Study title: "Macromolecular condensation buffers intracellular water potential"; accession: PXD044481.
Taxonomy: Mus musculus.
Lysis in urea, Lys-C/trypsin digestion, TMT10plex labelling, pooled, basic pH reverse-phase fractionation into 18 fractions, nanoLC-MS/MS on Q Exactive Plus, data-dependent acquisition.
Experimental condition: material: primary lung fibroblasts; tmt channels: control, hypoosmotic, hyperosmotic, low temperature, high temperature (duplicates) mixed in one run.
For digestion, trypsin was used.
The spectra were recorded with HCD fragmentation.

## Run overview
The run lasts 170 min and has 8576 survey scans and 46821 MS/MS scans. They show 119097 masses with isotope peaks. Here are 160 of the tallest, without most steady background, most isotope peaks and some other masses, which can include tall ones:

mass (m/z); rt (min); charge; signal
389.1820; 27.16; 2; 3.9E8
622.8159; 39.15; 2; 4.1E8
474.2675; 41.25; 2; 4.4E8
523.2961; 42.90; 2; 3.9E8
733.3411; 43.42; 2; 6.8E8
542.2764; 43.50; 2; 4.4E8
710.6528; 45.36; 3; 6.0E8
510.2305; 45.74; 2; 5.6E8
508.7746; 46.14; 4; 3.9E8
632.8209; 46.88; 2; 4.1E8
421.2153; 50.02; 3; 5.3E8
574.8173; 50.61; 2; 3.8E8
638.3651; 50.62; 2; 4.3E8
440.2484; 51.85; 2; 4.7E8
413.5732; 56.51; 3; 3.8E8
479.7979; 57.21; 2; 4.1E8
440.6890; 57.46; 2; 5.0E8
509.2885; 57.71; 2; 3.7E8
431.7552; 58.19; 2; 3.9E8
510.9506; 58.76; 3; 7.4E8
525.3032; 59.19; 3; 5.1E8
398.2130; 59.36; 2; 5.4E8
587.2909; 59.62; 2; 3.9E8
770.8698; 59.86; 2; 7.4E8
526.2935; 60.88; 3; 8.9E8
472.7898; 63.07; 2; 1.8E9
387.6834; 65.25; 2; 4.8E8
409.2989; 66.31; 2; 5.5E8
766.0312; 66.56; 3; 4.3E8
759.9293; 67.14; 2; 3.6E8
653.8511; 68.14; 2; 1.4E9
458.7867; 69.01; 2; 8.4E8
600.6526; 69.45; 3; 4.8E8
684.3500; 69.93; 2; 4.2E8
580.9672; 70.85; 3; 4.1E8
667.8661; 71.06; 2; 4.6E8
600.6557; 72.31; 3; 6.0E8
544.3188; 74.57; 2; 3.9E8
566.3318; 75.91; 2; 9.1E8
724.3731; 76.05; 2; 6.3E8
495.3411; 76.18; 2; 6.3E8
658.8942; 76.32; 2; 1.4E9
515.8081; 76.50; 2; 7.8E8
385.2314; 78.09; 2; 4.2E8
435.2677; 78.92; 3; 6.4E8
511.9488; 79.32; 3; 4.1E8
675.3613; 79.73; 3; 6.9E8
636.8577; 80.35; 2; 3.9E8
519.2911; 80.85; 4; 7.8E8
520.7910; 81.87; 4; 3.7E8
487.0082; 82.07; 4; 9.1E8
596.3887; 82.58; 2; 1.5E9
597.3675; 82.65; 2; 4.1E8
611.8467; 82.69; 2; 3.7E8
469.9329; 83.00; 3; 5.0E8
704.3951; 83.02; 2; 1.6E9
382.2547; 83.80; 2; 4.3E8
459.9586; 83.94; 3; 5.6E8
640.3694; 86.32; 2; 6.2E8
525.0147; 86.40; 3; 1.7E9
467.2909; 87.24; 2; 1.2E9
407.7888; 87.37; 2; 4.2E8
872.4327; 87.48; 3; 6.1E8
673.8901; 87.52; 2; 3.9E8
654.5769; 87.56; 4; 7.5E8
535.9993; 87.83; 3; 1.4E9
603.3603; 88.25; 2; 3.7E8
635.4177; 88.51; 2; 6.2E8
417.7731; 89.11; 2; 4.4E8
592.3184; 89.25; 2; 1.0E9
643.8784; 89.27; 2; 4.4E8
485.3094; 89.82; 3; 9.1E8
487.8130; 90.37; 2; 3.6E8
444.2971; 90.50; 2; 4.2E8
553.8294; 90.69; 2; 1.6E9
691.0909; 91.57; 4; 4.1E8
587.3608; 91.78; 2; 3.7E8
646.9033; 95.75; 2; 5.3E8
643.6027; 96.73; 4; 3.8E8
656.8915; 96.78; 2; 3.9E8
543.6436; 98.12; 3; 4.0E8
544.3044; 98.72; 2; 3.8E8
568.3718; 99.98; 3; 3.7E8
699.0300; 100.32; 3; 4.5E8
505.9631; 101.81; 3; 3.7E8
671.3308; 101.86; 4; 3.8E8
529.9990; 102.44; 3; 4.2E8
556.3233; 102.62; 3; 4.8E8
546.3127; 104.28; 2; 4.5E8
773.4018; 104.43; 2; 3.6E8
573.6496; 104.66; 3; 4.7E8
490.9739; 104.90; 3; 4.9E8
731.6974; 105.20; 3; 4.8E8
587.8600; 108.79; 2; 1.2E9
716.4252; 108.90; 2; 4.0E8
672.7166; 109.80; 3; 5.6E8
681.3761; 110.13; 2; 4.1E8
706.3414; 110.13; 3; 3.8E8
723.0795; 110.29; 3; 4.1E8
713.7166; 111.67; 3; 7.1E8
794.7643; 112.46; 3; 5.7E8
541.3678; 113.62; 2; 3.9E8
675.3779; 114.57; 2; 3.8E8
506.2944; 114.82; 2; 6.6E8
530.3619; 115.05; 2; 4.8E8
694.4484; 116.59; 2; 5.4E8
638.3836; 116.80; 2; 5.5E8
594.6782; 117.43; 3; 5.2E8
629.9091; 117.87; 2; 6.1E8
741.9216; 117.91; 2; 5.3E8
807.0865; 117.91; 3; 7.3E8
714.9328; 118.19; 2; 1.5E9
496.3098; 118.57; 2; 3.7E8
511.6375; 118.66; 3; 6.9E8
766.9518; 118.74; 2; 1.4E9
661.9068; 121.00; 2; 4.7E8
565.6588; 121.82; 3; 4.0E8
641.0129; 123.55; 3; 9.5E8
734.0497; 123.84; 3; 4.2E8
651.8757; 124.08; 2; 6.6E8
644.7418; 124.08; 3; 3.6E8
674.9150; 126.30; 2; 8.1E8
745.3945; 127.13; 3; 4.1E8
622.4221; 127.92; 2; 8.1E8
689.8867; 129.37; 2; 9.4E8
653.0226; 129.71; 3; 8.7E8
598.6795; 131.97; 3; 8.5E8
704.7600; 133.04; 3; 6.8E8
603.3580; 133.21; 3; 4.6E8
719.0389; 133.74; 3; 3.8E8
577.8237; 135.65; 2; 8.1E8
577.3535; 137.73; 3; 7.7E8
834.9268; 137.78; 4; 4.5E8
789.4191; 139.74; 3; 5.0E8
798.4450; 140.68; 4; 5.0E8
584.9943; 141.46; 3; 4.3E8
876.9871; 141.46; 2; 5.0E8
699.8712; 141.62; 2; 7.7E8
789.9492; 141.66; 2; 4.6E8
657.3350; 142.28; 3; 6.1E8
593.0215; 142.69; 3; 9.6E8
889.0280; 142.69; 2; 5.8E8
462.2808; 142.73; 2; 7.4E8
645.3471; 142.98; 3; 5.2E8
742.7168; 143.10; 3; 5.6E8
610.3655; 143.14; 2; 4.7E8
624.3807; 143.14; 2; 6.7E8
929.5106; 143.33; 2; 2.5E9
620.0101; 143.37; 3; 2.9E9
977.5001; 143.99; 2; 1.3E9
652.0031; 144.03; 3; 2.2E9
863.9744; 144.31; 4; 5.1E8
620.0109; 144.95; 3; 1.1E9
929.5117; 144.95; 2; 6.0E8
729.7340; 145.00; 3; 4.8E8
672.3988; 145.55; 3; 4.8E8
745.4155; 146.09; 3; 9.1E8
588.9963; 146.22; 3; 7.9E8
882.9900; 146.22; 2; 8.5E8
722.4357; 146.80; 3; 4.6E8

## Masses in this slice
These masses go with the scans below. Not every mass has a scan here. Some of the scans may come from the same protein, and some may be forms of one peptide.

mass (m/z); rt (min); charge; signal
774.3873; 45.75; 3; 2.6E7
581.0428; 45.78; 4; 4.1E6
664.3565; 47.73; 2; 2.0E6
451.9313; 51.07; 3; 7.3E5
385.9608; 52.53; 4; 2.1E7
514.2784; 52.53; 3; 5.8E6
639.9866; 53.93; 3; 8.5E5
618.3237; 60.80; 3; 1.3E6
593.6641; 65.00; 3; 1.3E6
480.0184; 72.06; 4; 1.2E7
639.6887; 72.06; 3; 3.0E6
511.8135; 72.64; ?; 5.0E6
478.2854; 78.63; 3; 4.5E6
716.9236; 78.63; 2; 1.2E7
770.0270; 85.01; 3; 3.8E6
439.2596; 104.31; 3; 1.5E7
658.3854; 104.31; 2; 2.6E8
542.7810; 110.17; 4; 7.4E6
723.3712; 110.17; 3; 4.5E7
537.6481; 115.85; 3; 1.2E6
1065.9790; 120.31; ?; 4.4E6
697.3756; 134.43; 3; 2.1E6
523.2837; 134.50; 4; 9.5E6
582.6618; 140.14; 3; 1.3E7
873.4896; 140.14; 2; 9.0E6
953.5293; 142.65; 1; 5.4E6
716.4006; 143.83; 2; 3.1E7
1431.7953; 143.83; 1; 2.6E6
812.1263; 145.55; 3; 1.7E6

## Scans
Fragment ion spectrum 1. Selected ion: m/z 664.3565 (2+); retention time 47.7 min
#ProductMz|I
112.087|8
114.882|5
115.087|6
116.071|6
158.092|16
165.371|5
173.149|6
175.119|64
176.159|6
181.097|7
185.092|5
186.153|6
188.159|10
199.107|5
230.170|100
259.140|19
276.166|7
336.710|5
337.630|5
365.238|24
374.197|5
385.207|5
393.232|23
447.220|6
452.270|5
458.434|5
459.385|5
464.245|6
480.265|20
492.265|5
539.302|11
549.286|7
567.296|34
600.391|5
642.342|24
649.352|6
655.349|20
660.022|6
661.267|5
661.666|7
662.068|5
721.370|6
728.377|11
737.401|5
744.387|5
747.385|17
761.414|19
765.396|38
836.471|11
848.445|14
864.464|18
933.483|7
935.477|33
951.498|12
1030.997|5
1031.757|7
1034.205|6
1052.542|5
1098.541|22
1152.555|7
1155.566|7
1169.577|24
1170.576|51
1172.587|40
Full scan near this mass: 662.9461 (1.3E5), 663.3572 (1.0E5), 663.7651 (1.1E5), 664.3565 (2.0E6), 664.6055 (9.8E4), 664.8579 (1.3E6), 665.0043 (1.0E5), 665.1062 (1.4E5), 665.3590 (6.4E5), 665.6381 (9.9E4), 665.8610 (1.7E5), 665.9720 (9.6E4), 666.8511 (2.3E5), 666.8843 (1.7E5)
Peaks accounted for: 230.170 is tag ion; 175.119 is y_1+; 765.396 is b_5+; 567.296 is b_3+; 935.477 is y_9+; 365.238 is a_1+; 393.232 is b_1+; 480.265 is b_2+; 655.349 is prec-H2O++; 761.414 is y_7+; 259.140 is y_2-NH3+; 864.464 is b_6+; 747.385 is b_5-H2O+; 158.092 is y_1-NH3+; 848.445 is y_8+; 951.498 is b_7+; 539.302 is a_3+; 836.471 is a_6+; 112.087 is immonium R-NH3; 181.097 is internal PT-H2O; 276.166 is y_2+; 549.286 is b_3-H2O+; 933.483 is b_7-H2O+; 447.220 is y_4-NH3+; 464.245 is y_4+; 199.107 is internal PT; 737.401 is a_5+; 1052.542 is b_8+; 185.092 is internal SP; 452.270 is a_2+; 385.207 is internal SPTV; 744.387 is y_7-NH3+
Match: (tmt)-YSSPTVSTTR
Certainty: high
Lower-ranked matches: none
Protein: Retinoblastoma-like protein 2 (Rbl2, Q64700)

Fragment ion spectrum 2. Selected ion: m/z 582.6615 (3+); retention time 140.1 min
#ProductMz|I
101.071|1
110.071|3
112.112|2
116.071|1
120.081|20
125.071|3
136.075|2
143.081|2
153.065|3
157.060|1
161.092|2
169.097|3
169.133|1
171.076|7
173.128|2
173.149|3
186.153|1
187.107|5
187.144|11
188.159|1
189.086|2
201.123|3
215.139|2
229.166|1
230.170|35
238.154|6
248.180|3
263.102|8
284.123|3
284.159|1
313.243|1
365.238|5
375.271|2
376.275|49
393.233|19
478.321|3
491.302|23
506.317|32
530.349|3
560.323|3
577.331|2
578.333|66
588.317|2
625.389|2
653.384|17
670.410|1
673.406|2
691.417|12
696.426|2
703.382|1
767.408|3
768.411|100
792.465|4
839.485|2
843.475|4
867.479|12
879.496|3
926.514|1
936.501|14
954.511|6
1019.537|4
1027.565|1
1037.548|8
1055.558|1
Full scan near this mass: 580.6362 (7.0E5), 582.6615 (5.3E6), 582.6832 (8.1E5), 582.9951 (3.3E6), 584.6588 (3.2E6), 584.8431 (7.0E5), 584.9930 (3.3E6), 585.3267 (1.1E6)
Peaks accounted for: 768.411 is b_4+; 578.333 is y_3+; 376.275 is y_1+; 230.170 is tag ion; 506.317 is b_2+; 491.302 is y_2+; 120.081 is immonium F; 393.233 is b_1+; 653.384 is b_3+; 936.501 is b_6-H2O+; 867.479 is b_5+; 691.417 is y_4+; 187.144 is internal TL-CO; 1037.548 is b_7-H2O+; 263.102 is internal FD; 171.076 is internal ST-H2O; 954.511 is b_6+; 187.107 is internal VS; 365.238 is a_1+; 792.465 is y_5+; 478.321 is a_2+; 560.323 is y_3-H2O+; 169.097 is internal VS-H2O; 201.123 is internal LS; 879.496 is y_6+; 173.128 is internal LS-CO; 839.485 is a_5+; 625.389 is a_3+; 215.139 is internal TL; 136.075 is immonium Y; 161.092 is internal ST-CO; 189.086 is internal ST; 673.406 is y_4-H2O+; 1055.558 is b_7+; 1027.565 is a_7+; 926.514 is a_6+
Match: (tmt)-YLFDVSTLSDK(tmt)
Certainty: high
Lower-ranked matches: none
Protein: Growth/differentiation factor 6 (Gdf6, P43028)

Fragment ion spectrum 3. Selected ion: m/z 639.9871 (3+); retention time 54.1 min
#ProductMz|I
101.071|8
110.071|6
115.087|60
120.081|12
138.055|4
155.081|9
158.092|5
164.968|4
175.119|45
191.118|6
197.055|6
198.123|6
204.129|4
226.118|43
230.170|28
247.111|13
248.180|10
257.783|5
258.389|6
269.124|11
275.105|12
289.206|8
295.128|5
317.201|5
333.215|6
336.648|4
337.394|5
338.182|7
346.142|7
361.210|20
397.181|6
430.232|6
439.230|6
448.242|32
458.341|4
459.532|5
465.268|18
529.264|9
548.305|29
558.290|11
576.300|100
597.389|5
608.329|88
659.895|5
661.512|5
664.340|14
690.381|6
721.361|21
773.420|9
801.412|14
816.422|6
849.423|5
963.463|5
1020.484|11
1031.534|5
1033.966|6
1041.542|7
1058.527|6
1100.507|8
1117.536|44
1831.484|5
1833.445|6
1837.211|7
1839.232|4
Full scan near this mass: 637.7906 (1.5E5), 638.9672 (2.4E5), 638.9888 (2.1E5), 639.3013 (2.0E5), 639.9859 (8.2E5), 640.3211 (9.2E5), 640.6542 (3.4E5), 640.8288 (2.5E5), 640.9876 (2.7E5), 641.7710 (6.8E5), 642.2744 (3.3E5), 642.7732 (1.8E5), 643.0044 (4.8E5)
Peaks accounted for: 576.300 is b_3+; 175.119 is y_1+; 1117.536 is y_10+; 226.118 is internal QP; 448.242 is b_2+; 548.305 is a_3+; 230.170 is tag ion; 721.361 is y_6+; 361.210 is b_1+; 664.340 is y_5+; 801.412 is b_5+; 269.124 is internal PGN; 558.290 is b_3-H2O+; 1020.484 is y_9+; 773.420 is a_5+; 155.081 is internal PG; 101.071 is immonium Q; 1100.507 is y_10-NH3+; 338.182 is y_2+; 430.232 is b_2-H2O+; 439.230 is y_3+; 198.123 is internal QP-CO; 333.215 is a_1+; 397.181 is internal QPGN; 963.463 is y_8+; 158.092 is y_1-NH3+; 849.423 is y_7+
Match: (tmt)-MSQPQPGNQGPQTYR
Certainty: high
Lower-ranked matches: none
Protein: RING-type E3 ubiquitin-protein ligase PPIL2 (Ppil2, Q9D787)

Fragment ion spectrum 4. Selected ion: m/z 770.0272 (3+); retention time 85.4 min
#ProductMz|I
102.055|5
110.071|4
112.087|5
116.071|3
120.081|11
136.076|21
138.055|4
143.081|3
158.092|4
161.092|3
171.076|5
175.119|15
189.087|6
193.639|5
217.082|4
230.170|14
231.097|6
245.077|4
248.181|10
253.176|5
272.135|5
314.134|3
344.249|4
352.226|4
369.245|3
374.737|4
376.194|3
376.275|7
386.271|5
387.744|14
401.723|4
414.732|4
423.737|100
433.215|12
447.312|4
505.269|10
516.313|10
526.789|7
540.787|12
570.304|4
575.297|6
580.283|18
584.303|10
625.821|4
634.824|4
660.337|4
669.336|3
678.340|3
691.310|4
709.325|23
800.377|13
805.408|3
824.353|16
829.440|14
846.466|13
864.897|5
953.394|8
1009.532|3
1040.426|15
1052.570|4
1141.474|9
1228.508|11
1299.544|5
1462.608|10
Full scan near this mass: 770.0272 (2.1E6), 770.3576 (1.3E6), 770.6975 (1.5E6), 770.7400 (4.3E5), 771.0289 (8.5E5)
Peaks accounted for: 423.737 is b_5++; 709.325 is y_6+; 136.076 is immonium Y; 580.283 is y_5+; 824.353 is y_7+; 175.119 is y_1+; 1040.426 is y_9+; 230.170 is tag ion; 829.440 is b_5-NH3+; 846.466 is b_5+; 800.377 is b_12++; 540.787 is b_7++; 433.215 is y_4+; 120.081 is immonium F; 1228.508 is y_11+; 516.313 is b_2-NH3+; 1462.608 is y_13+; 505.269 is b_6++; 584.303 is b_8++; 1141.474 is y_10+; 953.394 is y_8+; 575.297 is b_8-H2O++; 189.087 is internal ST; 171.076 is internal ST-H2O; 193.639 is b_1++; 272.135 is y_2-NH3+; 102.055 is immonium E; 112.087 is immonium R-NH3; 1299.544 is y_12+; 864.897 is b_13++; 386.271 is b_1+; 625.821 is b_9-H2O++; 634.824 is b_9++; 217.082 is internal TD; 245.077 is internal ED; 158.092 is y_1-NH3+; 691.310 is y_6-H2O+; 414.732 is b_5-H2O++; 314.134 is internal PTD; 669.336 is b_10-H2O++; 161.092 is internal ST-CO; 1009.532 is b_6+; 678.340 is b_10++; 376.194 is y_3+
Match: (tmt)-RFPTDYASTSEDEFGSNR
Certainty: high
Lower-ranked matches: none
Protein: Centrosomal protein of 170 kDa (Cep170, Q6A065)

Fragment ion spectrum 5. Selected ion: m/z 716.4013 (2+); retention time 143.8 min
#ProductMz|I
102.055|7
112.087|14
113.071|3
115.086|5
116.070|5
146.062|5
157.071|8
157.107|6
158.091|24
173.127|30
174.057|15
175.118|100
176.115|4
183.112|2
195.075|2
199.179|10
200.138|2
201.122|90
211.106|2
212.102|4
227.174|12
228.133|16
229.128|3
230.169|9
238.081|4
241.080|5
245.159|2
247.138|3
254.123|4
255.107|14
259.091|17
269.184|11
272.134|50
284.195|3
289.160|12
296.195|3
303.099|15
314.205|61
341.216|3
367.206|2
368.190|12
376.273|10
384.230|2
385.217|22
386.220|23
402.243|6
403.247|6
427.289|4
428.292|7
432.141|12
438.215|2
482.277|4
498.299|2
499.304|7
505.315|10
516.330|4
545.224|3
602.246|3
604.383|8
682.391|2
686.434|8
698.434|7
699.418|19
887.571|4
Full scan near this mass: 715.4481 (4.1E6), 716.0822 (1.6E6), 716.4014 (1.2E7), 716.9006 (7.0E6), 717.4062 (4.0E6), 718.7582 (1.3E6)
Peaks accounted for: 174.057 is b_1+; 303.099 is b_2+; 432.141 is b_3+; 505.315 is y_2+; 376.273 is y_1+; 230.169 is tag ion; 604.383 is y_3+; 102.055 is immonium E; 146.062 is a_1+; 887.571 is y_6+; 545.224 is b_4+; 602.246 is b_5+
Match: (ac)-MEEIGILVEK(tmt)
Certainty: fairly high
Lower-ranked matches: none
Protein: 26S proteasome regulatory subunit 6B (Psmc4, P54775)

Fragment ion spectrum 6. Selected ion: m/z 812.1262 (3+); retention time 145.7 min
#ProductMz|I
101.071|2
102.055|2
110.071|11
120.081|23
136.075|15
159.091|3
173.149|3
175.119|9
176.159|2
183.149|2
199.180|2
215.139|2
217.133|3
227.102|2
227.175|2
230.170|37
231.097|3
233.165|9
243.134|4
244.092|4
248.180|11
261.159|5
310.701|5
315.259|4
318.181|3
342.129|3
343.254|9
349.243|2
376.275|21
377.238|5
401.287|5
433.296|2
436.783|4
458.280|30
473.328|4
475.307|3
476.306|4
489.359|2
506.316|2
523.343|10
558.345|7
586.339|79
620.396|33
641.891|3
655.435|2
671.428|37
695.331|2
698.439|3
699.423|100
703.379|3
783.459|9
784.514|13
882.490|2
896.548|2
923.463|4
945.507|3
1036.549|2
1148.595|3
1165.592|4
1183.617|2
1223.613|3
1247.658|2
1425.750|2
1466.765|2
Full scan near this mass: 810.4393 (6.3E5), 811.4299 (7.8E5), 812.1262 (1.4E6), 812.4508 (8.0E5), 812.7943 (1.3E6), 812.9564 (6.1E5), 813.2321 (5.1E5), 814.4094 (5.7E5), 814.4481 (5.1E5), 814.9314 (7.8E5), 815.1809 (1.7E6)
Peaks accounted for: 230.170 is tag ion; 620.396 is y_3+; 120.081 is immonium F; 376.275 is y_1+; 136.075 is immonium Y; 523.343 is y_2+; 783.459 is y_4+; 233.165 is a_2+; 261.159 is b_2+; 310.701 is y_3++; 318.181 is b_3+; 703.379 is internal TEK(tmt)D; 506.316 is y_2-NH3+; 102.055 is immonium E; 896.548 is y_5+; 1183.617 is b_8+; 1425.750 is b_10+
Match: FLGYTEK(tmt)DLELLYPFK(tmt)
Certainty: high
Lower-ranked matches: none
Protein: Epoxide hydrolase 1 (Ephx1, Q9D379)

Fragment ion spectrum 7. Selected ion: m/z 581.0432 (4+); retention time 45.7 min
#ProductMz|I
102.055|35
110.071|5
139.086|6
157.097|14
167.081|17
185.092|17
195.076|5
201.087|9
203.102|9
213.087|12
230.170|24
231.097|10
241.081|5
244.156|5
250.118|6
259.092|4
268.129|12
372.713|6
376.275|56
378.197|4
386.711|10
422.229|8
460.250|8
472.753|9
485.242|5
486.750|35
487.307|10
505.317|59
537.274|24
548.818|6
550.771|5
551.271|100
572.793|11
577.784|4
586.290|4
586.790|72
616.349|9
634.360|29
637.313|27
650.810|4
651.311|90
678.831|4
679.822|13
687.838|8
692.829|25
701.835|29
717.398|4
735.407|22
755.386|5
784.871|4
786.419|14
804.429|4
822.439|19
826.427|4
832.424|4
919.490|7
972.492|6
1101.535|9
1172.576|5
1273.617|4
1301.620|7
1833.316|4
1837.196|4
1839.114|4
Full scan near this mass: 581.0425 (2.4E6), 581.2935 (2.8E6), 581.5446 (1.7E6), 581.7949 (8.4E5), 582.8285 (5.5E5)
Peaks accounted for: 551.271 is b_7++; 651.311 is b_9++; 586.790 is b_8++; 505.317 is y_2+; 376.275 is y_1+; 486.750 is b_6++; 102.055 is immonium E; 701.835 is b_10++; 634.360 is y_3+; 692.829 is b_10-H2O++; 230.170 is tag ion; 735.407 is y_4+; 822.439 is y_5+; 167.081 is internal PS-H2O; 185.092 is internal PS; 157.097 is internal PS-CO; 213.087 is internal ET-H2O; 487.307 is y_2-H2O+; 386.711 is b_4++; 231.097 is internal ET; 203.102 is internal ET-CO; 1101.535 is b_7+; 201.087 is internal EA; 616.349 is y_3-H2O+; 460.250 is y_6++; 422.229 is b_5++; 919.490 is y_6+; 1301.620 is b_9+; 972.492 is b_6+; 241.081 is internal EE-H2O; 1172.576 is b_8+; 244.156 is y_2-H2O++; 755.386 is b_4-NH3+; 259.092 is internal EE; 577.784 is b_8-H2O++; 784.871 is b_12-H2O++; 717.398 is y_4-H2O+; 378.197 is b_4-NH3++; 826.427 is b_5-NH3+; 804.429 is y_5-H2O+; 1273.617 is a_9+
Match: (tmt)-REQEAEEAETPSTEEK(tmt)
Certainty: high
Lower-ranked matches: none
Protein: m7GpppX diphosphatase (Dcps, Q9DAR7)

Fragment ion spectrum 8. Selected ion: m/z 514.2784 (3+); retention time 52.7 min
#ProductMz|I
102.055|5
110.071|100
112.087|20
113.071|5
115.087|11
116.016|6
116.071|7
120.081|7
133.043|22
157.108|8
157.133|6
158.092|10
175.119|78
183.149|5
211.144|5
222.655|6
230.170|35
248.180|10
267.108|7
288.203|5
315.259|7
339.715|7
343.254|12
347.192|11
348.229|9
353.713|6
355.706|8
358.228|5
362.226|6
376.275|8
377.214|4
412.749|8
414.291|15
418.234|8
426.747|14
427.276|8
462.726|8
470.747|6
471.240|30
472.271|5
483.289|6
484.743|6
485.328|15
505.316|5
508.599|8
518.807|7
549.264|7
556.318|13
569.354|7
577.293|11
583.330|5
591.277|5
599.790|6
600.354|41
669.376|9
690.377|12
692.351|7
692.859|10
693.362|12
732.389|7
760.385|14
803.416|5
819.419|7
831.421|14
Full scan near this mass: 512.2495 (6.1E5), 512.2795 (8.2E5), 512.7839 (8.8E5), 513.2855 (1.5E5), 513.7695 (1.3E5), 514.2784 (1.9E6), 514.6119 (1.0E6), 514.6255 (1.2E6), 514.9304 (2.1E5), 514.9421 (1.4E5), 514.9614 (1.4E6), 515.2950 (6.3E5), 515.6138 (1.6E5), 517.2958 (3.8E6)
Peaks accounted for: 110.071 is immonium H; 175.119 is y_1+; 600.354 is b_4+; 230.170 is tag ion; 471.240 is y_7++; 133.043 is immonium C(cam); 112.087 is immonium R-NH3; 485.328 is b_3+; 414.291 is b_2+; 760.385 is b_5+; 831.421 is b_6+; 556.318 is y_4-NH3+; 343.254 is b_1+; 347.192 is y_5-NH3++; 158.092 is y_1-NH3+; 355.706 is y_5++; 157.108 is y_1-H2O+; 427.276 is y_3-NH3+; 508.599 is prec-NH3+++; 462.726 is y_7-NH3++; 549.264 is b_8++; 732.389 is a_5+; 267.108 is internal HE; 315.259 is a_1+; 222.655 is y_3++; 599.790 is y_10++; 484.743 is b_7++; 102.055 is immonium E; 591.277 is y_10-NH3++
Match: (tmt)-LAADC(cam)AHELRR
Certainty: high
Lower-ranked matches: none
Protein: Dehydrogenase/reductase SDR family member 1 (Dhrs1, Q99L04)
Looks chimeric with: (tmt)-RLSHELAETTR, 3+, precursor 514.63. Ions: 377.214 is y_3+; 577.293 is y_5+; 690.377 is y_6+; 819.419 is y_7+

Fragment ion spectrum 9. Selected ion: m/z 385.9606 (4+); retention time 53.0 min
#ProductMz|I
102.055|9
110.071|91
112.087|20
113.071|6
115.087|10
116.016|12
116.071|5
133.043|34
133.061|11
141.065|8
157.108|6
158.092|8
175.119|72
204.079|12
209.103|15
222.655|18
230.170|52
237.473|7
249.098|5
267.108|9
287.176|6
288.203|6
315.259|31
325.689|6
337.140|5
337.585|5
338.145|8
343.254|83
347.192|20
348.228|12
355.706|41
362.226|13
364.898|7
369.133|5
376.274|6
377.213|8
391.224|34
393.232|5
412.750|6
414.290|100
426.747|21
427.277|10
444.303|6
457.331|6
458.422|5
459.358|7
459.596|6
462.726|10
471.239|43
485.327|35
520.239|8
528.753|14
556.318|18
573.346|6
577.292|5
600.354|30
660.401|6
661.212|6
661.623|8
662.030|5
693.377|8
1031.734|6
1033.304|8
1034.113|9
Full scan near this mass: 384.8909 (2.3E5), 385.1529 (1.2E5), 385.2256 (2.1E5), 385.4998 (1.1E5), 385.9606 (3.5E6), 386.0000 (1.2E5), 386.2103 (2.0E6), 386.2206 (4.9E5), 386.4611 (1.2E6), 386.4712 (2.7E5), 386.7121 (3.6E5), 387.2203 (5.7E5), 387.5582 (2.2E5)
The same neutral mass as scan 8, at another charge and at about the same time. Shared peaks include scan 8's b_1+, b_2+, b_3+, b_4+, y_1+, y_3++, y_5++ and y_7++.
Peaks accounted for: 414.290 is b_2+; 110.071 is immonium H; 343.254 is b_1+; 175.119 is y_1+; 230.170 is tag ion; 471.239 is y_7++; 355.706 is y_5++; 485.327 is b_3+; 133.043 is immonium C(cam); 391.224 is y_6++; 315.259 is a_1+; 600.354 is b_4+; 112.087 is immonium R-NH3; 347.192 is y_5-NH3++; 222.655 is y_3++; 556.318 is y_4-NH3+; 209.103 is internal AH; 528.753 is y_8++; 462.726 is y_7-NH3++; 427.277 is y_3-NH3+; 102.055 is immonium E; 267.108 is internal HE; 693.377 is y_5-NH3+; 158.092 is y_1-NH3+; 520.239 is y_8-NH3++; 338.145 is internal AHE; 237.473 is y_5+++; 287.176 is y_4++; 573.346 is y_4+; 444.303 is y_3+; 457.331 is a_3+; 157.108 is y_1-H2O+; 249.098 is internal HE-H2O; 369.133 is internal C(cam)AH
Match: (tmt)-LAADC(cam)AHELRR
Certainty: high
Lower-ranked matches: none
Protein: Dehydrogenase/reductase SDR family member 1 (Dhrs1, Q99L04)

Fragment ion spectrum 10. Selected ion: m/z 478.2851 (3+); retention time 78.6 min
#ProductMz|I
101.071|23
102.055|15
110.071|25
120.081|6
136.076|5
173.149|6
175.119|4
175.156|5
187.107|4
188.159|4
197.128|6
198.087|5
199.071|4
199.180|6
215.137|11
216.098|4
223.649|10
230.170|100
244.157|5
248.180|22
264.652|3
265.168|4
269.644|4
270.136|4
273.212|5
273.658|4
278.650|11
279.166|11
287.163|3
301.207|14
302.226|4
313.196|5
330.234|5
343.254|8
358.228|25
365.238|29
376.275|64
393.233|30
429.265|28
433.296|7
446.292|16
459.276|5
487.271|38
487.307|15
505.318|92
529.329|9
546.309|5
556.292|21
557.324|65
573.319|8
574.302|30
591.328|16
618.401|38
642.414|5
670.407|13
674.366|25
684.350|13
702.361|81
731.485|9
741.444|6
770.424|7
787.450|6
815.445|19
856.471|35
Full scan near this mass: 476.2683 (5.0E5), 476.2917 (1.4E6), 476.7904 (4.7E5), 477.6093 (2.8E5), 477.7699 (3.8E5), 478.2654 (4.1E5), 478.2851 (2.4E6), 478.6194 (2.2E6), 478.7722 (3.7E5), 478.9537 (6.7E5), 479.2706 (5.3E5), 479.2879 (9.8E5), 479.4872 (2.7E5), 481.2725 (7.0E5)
Peaks accounted for: 230.170 is tag ion; 505.318 is y_2+; 702.361 is b_4+; 376.275 is y_1+; 487.271 is b_2+; 618.401 is y_3+; 574.302 is b_3+; 358.228 is b_1+; 674.366 is a_4+; 101.071 is immonium Q; 556.292 is b_3-H2O+; 815.445 is b_5+; 487.307 is y_2-H2O+; 102.055 is immonium E; 684.350 is b_4-H2O+; 731.485 is y_4+; 787.450 is a_5+; 459.276 is a_2+; 546.309 is a_3+; 198.087 is internal SQ-H2O; 244.157 is y_2-H2O++; 330.234 is a_1+; 216.098 is internal SQ
Match: (tmt)-QESQLLEK(tmt)
Certainty: high
Lower-ranked matches: none
Protein: Centrosomal protein of 170 kDa (Cep170, Q6A065)

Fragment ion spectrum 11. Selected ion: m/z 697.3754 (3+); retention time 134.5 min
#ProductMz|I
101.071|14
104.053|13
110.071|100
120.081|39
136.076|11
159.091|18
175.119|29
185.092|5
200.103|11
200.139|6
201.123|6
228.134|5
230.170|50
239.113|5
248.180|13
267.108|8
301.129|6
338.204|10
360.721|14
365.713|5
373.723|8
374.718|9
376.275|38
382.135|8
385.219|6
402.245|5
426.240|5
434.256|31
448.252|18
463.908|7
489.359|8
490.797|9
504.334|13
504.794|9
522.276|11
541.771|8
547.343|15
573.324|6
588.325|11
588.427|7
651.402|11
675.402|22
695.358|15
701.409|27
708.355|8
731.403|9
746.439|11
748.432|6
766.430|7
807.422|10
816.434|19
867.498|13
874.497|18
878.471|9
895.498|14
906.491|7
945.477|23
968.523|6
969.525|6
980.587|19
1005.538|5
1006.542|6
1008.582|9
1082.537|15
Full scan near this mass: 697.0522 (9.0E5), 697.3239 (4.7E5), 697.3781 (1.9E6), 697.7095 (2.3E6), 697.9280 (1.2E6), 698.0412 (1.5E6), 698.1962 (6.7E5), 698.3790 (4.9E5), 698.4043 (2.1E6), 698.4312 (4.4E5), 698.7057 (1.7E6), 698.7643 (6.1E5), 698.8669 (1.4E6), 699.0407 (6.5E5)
Peaks accounted for: 110.071 is immonium H; 230.170 is tag ion; 120.081 is immonium F; 175.119 is y_1+; 701.409 is y_5+; 945.477 is y_7+; 816.434 is y_6+; 980.587 is a_6+; 448.252 is b_5++; 159.091 is immonium W; 1082.537 is y_8+; 695.358 is b_9++; 895.498 is b_5+; 867.498 is a_5+; 588.325 is y_4+; 504.794 is b_6++; 1008.582 is b_6+; 374.718 is b_4++; 731.403 is b_4-NH3+; 878.471 is b_5-NH3+; 382.135 is internal HED; 267.108 is internal HE; 541.771 is y_8++; 385.219 is y_3-NH3+; 573.324 is b_7++; 200.139 is internal NI-CO; 748.432 is b_4+; 301.129 is internal WN; 228.134 is internal NI; 365.713 is b_4-H2O++; 402.245 is y_3+; 239.113 is internal HE-CO
Match: (tmt)-RFNTFIHEDIWNIR
Certainty: high
Lower-ranked matches: none
Protein: Ribonuclease 4 (Rnase4, Q9JJH1)

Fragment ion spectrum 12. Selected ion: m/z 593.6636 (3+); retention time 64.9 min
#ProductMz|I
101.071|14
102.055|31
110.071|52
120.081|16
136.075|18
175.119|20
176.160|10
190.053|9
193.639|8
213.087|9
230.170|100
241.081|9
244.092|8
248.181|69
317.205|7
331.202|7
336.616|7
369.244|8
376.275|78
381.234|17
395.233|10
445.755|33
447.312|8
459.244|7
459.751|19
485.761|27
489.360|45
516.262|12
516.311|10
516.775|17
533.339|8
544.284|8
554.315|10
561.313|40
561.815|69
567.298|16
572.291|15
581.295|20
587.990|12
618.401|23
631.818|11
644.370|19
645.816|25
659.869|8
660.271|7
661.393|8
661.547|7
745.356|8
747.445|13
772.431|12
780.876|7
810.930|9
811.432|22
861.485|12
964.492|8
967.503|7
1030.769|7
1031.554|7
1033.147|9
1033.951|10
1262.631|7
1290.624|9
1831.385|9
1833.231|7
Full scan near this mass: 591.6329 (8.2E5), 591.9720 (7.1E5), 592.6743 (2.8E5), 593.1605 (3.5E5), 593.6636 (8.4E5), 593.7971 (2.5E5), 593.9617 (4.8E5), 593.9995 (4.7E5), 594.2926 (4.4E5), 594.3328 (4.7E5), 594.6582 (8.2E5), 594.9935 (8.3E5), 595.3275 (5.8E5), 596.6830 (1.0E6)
Peaks accounted for: 230.170 is tag ion; 376.275 is y_1+; 489.360 is y_2+; 102.055 is immonium E; 645.816 is b_8++; 618.401 is y_3+; 581.295 is b_7++; 644.370 is b_3-NH3+; 459.751 is b_5++; 516.775 is b_6++; 120.081 is immonium F; 572.291 is b_7-H2O++; 101.071 is immonium Q; 747.445 is y_4+; 861.485 is y_5+; 772.431 is b_4-NH3+; 587.990 is prec-NH3+++; 516.311 is b_2-NH3+; 395.233 is b_4++; 1290.624 is b_8+; 533.339 is b_2+; 193.639 is b_1++; 661.393 is b_3+; 331.202 is b_3++; 1262.631 is a_8+
Match: (tmt)-RFQQENEELK(tmt)
Certainty: high
Lower-ranked matches: none
Protein: Microtubule-associated tumor suppressor 1 homolog (Mtus1, Q5HZI1)

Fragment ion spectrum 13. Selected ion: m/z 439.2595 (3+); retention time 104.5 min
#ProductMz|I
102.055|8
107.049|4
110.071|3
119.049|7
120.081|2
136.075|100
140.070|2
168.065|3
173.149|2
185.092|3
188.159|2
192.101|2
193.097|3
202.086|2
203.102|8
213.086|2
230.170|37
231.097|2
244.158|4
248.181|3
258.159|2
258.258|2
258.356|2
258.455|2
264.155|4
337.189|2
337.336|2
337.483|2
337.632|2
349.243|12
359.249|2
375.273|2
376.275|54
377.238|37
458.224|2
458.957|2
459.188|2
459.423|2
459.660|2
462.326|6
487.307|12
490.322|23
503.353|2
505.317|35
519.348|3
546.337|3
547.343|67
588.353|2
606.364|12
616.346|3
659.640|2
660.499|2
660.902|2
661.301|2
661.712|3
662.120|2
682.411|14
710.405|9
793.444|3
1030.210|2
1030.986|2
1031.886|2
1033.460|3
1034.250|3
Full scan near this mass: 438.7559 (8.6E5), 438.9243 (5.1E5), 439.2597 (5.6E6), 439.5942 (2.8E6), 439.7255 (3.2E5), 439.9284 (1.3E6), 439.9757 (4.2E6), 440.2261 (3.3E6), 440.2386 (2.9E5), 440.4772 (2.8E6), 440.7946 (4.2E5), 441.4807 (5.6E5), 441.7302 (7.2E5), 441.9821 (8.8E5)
Peaks accounted for: 136.075 is immonium Y; 547.343 is b_3+; 376.275 is y_1+; 230.170 is tag ion; 377.238 is b_1+; 505.317 is y_2+; 490.322 is b_2+; 682.411 is a_4+; 349.243 is a_1+; 487.307 is y_2-H2O+; 606.364 is y_3+; 710.405 is b_4+; 102.055 is immonium E; 203.102 is internal TE-CO; 462.326 is a_2+; 244.158 is y_2-H2O++; 519.348 is a_3+; 793.444 is b_5-H2O+; 213.086 is internal TE-H2O; 120.081 is immonium F; 588.353 is y_3-H2O+; 231.097 is internal TE; 359.249 is y_1-NH3+
Match: (tmt)-FLGYTEK(tmt)
Certainty: high
Lower-ranked matches: none
Protein: Epoxide hydrolase 1 (Ephx1, Q9D379)

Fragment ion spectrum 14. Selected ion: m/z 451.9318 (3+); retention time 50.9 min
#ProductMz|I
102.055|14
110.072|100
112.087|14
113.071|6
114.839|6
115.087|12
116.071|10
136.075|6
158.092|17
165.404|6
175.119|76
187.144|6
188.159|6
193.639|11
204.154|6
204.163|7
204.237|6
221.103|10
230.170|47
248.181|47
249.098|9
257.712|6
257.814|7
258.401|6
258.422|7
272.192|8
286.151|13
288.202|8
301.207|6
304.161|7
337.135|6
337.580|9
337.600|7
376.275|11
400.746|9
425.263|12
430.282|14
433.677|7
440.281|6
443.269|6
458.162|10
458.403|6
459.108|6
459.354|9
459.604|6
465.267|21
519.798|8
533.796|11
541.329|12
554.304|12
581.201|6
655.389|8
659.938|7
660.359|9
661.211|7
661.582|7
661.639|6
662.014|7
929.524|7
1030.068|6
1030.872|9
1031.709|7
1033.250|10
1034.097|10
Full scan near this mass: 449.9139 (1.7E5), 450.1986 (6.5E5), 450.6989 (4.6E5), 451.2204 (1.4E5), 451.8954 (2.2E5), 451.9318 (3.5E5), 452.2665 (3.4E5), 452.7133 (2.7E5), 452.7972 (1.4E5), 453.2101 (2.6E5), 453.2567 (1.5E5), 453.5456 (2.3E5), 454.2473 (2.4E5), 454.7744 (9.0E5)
Peaks accounted for: 110.072 is immonium H; 175.119 is y_1+; 230.170 is tag ion; 465.267 is b_6++; 158.092 is y_1-NH3+; 112.087 is immonium R-NH3; 102.055 is immonium E; 541.329 is b_3-NH3+; 425.263 is y_3+; 554.304 is y_4+; 193.639 is b_1++; 533.796 is b_7++; 400.746 is b_5++; 288.202 is y_2+; 929.524 is b_6+; 440.281 is b_2-NH3+
Match: (tmt)-RATLEEHLR
Certainty: high
Lower-ranked matches: none
Protein: Centrosomal protein of 170 kDa (Cep170, Q6A065)

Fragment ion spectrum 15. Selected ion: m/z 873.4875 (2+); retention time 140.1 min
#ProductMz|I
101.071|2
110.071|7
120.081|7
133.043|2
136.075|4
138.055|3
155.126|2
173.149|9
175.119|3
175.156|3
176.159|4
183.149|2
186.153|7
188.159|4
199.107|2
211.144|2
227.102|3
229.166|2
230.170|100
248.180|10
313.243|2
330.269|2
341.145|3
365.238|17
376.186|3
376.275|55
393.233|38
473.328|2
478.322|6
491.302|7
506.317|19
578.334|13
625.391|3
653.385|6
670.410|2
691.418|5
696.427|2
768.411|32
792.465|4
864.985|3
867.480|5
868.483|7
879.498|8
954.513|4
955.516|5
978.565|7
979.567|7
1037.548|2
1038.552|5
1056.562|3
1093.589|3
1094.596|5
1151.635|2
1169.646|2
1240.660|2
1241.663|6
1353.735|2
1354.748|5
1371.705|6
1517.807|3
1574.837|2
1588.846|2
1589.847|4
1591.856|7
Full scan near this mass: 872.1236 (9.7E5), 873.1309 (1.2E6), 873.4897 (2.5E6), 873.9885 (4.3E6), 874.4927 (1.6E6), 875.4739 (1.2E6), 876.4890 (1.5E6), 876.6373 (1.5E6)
Same neutral mass as scan 2, at another charge and at about the same time. Shared peaks include scan 2's b_5+, b_6+, y_1+, y_2+, y_3+, y_4+, y_5+ and y_6+.
Peaks accounted for: 230.170 is tag ion; 376.275 is y_1+; 393.233 is b_1+; 768.411 is b_4+; 506.317 is b_2+; 365.238 is a_1+; 578.334 is y_3+; 879.498 is y_6+; 979.567 is y_7+ M+1; 978.565 is y_7+; 120.081 is immonium F; 491.302 is y_2+; 653.385 is b_3+; 478.322 is a_2+; 867.480 is b_5+; 691.418 is y_4+; 792.465 is y_5+; 136.075 is immonium Y; 954.513 is b_6+; 1093.589 is y_8+; 625.391 is a_3+; 376.186 is internal LFD; 1037.548 is b_7-H2O+; 1240.660 is y_9+; 1353.735 is y_10+
Match: (tmt)-YLFDVSTLSDK(tmt)
Certainty: high
Lower-ranked matches: none
Protein: Growth/differentiation factor 6 (Gdf6, P43028)

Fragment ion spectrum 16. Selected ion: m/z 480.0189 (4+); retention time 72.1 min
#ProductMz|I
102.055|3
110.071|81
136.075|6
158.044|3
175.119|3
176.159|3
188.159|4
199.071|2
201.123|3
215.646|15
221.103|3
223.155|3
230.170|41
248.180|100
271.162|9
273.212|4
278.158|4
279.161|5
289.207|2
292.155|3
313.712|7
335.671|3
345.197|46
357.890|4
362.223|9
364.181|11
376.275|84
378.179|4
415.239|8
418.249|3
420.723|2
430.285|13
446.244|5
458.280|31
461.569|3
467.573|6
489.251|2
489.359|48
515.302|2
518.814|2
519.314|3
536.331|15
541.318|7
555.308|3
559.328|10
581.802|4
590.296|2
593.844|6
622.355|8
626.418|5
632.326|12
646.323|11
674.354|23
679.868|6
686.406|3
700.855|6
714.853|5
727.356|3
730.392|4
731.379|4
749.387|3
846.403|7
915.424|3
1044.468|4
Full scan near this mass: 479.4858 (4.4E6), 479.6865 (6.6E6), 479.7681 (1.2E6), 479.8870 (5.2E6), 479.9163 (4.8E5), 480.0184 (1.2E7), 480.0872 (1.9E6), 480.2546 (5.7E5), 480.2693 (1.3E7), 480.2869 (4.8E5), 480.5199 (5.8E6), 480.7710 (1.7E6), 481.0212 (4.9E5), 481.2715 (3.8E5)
Peaks accounted for: 345.197 is b_1+; 230.170 is tag ion; 458.280 is b_2+; 559.328 is b_3+; 541.318 is b_3-H2O+; 136.075 is immonium Y; 679.868 is y_12++; 730.392 is y_13++; 102.055 is immonium E; 175.119 is y_1+
Match: (tmt)-DLTYDPPTLLELAAR
Certainty: fairly high
Lower-ranked matches: none
Protein: Leucine-rich repeat-containing protein 58 (Lrrc58, Q3UGP9)

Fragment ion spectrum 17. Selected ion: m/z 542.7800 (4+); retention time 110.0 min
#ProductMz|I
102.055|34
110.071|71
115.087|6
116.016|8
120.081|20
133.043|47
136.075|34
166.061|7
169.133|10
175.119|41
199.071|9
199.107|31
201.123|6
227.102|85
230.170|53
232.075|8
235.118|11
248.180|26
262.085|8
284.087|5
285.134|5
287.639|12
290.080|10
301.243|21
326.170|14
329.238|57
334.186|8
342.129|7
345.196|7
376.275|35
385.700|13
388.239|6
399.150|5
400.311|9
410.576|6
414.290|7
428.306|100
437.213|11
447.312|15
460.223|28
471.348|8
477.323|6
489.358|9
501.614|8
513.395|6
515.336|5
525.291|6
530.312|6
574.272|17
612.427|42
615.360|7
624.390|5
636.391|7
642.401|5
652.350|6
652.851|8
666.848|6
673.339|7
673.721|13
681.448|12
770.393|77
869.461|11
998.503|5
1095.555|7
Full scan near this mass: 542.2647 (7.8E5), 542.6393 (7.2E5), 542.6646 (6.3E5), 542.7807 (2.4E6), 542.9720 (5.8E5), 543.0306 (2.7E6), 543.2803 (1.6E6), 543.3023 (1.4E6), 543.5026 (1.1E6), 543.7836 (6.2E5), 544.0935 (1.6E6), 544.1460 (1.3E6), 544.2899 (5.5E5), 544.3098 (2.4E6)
Peaks accounted for: 428.306 is b_2+; 227.102 is internal PE; 770.393 is y_6+; 110.071 is immonium H; 329.238 is b_1+; 230.170 is tag ion; 133.043 is immonium C(cam); 612.427 is b_4+; 175.119 is y_1+; 102.055 is immonium E; 199.107 is internal PE-CO; 301.243 is a_1+; 120.081 is immonium F; 574.272 is y_4+; 326.170 is internal PEV; 385.700 is y_6++; 287.639 is y_4++; 437.213 is y_3+; 869.461 is y_7+; 290.080 is internal C(cam)E; 400.311 is a_2+; 262.085 is internal C(cam)E-CO; 232.075 is internal AC(cam); 334.186 is internal PVH; 1095.555 is y_9+; 342.129 is internal DPE; 673.339 is y_5+; 513.395 is a_3+; 285.134 is internal HF; 399.150 is internal EGDP; 998.503 is y_8+
Match: (tmt)-VVIAC(cam)EGDPEVPVHFDR
Certainty: high
Lower-ranked matches: none
Protein: Ribonuclease 4 (Rnase4, Q9JJH1)

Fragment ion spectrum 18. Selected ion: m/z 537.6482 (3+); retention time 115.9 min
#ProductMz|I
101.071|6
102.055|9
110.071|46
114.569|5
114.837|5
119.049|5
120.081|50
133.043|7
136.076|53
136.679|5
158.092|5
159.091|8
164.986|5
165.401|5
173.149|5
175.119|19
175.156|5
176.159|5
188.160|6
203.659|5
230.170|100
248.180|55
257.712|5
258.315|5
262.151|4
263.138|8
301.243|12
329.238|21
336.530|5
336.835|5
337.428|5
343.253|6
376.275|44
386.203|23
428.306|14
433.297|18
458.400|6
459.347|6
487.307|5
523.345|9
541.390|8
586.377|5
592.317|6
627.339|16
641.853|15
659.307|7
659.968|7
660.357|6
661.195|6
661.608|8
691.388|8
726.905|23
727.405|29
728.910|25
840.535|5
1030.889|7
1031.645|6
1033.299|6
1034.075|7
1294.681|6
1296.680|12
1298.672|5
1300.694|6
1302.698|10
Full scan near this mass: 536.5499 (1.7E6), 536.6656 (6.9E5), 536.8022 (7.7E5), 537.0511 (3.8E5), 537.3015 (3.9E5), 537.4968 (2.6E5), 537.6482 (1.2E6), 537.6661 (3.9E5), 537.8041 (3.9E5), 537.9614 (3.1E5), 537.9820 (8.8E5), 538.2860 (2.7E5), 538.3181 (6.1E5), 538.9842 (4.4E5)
Peaks accounted for: nothing assigned
Match: unidentified

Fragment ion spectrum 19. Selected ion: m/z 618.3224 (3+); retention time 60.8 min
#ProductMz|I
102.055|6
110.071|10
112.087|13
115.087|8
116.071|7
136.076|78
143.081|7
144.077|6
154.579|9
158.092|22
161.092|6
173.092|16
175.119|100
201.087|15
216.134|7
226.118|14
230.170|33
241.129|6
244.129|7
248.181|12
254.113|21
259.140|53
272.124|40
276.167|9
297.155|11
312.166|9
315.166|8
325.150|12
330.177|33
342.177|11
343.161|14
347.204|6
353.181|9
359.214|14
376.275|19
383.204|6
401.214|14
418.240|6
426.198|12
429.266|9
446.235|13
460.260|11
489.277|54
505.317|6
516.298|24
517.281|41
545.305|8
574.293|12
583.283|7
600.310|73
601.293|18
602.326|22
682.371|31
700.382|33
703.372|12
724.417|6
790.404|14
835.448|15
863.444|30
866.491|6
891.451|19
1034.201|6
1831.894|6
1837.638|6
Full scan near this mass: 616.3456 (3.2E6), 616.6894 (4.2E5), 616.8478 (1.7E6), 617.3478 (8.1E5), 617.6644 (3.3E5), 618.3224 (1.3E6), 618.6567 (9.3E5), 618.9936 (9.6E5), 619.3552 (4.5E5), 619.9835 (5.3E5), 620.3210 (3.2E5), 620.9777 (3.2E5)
Peaks accounted for: 175.119 is y_1+; 136.076 is immonium Y; 272.124 is internal SPS; 700.382 is b_5+; 230.170 is tag ion; 682.371 is b_5-H2O+; 863.444 is b_6+; 516.298 is b_3+; 602.326 is y_6+; 158.092 is y_1-NH3+; 254.113 is internal SPS-H2O; 891.451 is y_9+; 835.448 is a_6+; 226.118 is internal GVS-H2O; 790.404 is y_8+; 446.235 is y_4+; 112.087 is immonium R-NH3; 703.372 is y_7+; 342.177 is y_3-NH3+; 429.266 is b_2+; 545.305 is y_5+; 244.129 is internal GVS
Match: (tmt)-AQSPSYVTSTGVSPSR
Certainty: high
Lower-ranked matches: none
Protein: Plakophilin-4 (Pkp4, Q68FH0)

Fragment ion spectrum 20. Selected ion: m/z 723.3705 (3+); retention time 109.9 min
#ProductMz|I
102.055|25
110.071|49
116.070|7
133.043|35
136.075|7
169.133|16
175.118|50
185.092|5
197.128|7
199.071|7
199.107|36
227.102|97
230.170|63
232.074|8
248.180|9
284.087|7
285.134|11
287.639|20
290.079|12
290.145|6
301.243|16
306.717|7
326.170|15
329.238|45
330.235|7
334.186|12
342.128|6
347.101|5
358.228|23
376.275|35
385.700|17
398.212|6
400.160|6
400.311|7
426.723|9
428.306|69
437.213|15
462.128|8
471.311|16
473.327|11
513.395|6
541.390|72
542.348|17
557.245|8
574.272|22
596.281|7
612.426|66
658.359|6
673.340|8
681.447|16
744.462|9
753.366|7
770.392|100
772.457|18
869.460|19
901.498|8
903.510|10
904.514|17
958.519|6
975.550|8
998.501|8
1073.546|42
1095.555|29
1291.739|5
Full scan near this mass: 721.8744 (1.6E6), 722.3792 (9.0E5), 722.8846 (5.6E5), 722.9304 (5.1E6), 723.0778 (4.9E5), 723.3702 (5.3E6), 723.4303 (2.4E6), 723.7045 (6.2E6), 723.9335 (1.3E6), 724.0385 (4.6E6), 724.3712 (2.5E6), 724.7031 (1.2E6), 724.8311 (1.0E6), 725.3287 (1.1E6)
The same neutral mass as scan 17, at another charge and at about the same time. The peaks in common include scan 17's y_4+, y_4++, y_5+, y_6+, y_6++, y_7+, y_8+ and y_9+.
Peaks accounted for: 770.392 is y_6+; 227.102 is internal PE; 541.390 is b_3+; 428.306 is b_2+; 612.426 is b_4+; 230.170 is tag ion; 175.118 is y_1+; 110.071 is immonium H; 329.238 is b_1+; 1073.546 is b_8+; 199.107 is internal PE-CO; 133.043 is immonium C(cam); 1095.555 is y_9+; 102.055 is immonium E; 574.272 is y_4+; 287.639 is y_4++; 869.460 is y_7+; 772.457 is b_5+; 385.700 is y_6++; 301.243 is a_1+; 169.133 is internal VP-CO; 326.170 is internal PEV; 437.213 is y_3+; 334.186 is internal PVH; 290.079 is internal C(cam)E; 285.134 is internal HF; 426.723 is y_7-NH3++; 744.462 is a_5+; 462.128 is internal C(cam)EGD; 232.074 is internal AC(cam); 998.501 is y_8+; 673.340 is y_5+; 901.498 is b_6+; 557.245 is y_4-NH3+; 400.311 is a_2+; 596.281 is internal PVHFD; 753.366 is y_6-NH3+; 197.128 is internal VP; 290.145 is y_2+; 958.519 is b_7+; 513.395 is a_3+; 400.160 is internal HFD; 342.128 is internal DPE; 347.101 is internal C(cam)EG
Match: (tmt)-VVIAC(cam)EGDPEVPVHFDR
Certainty: high
Lower-ranked matches: none
Protein: Ribonuclease 4 (Rnase4, Q9JJH1)

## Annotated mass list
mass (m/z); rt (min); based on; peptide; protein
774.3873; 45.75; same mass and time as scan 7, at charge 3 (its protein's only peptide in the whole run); (tmt)-REQEAEEAETPSTEEK(tmt); Dcps (rests on one peptide)
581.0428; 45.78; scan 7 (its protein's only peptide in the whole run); (tmt)-REQEAEEAETPSTEEK(tmt); Dcps (rests on one peptide)
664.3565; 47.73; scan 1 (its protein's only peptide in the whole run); (tmt)-YSSPTVSTTR; Rbl2 (rests on one peptide)
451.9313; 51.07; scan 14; (tmt)-RATLEEHLR; Cep170
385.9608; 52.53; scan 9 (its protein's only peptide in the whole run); (tmt)-LAADC(cam)AHELRR; Dhrs1 (rests on one peptide)
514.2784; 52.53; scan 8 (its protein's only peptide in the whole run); (tmt)-LAADC(cam)AHELRR; Dhrs1 (rests on one peptide)
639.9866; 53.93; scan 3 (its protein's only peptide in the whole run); (tmt)-MSQPQPGNQGPQTYR; Ppil2 (rests on one peptide)
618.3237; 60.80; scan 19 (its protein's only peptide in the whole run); (tmt)-AQSPSYVTSTGVSPSR; Pkp4 (rests on one peptide)
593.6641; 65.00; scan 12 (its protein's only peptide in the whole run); (tmt)-RFQQENEELK(tmt); Mtus1 (rests on one peptide)
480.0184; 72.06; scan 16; (tmt)-DLTYDPPTLLELAAR; Lrrc58
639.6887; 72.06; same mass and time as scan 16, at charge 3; (tmt)-DLTYDPPTLLELAAR; Lrrc58
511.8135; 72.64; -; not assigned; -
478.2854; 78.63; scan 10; (tmt)-QESQLLEK(tmt); Cep170
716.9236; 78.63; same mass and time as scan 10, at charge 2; (tmt)-QESQLLEK(tmt); Cep170
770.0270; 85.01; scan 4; (tmt)-RFPTDYASTSEDEFGSNR; Cep170
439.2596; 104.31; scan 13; (tmt)-FLGYTEK(tmt); Ephx1
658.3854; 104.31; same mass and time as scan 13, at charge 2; (tmt)-FLGYTEK(tmt); Ephx1
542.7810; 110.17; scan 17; (tmt)-VVIAC(cam)EGDPEVPVHFDR; Rnase4
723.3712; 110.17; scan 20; (tmt)-VVIAC(cam)EGDPEVPVHFDR; Rnase4
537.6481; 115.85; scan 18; not assigned; -
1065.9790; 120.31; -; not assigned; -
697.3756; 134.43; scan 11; (tmt)-RFNTFIHEDIWNIR; Rnase4
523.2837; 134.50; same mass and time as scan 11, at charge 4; (tmt)-RFNTFIHEDIWNIR; Rnase4
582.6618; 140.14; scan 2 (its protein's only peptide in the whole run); (tmt)-YLFDVSTLSDK(tmt); Gdf6 (rests on one peptide)
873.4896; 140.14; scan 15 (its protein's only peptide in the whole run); (tmt)-YLFDVSTLSDK(tmt); Gdf6 (rests on one peptide)
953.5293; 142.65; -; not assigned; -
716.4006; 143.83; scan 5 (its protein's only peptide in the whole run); (ac)-MEEIGILVEK(tmt); Psmc4 (rests on one peptide)
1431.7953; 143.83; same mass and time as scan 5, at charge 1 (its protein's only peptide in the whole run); (ac)-MEEIGILVEK(tmt); Psmc4 (rests on one peptide)
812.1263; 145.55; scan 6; FLGYTEK(tmt)DLELLYPFK(tmt); Ephx1

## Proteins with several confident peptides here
- Scans 4, 10 and 14: 3 peptides of Centrosomal protein of 170 kDa (Cep170, Q6A065). These scans cover residues 392-400, 775-782 and 1222-1239 of its 1588 residues.
- Scans 6 and 13: 2 peptides of Epoxide hydrolase 1 (Ephx1, Q9D379). These scans cover residues 271-286 of its 455 residues.
- Scans 11, 17 and 20: 2 peptides of Ribonuclease 4 (Rnase4, Q9JJH1). These scans cover residues 70-83 and 132-148 of its 148 residues.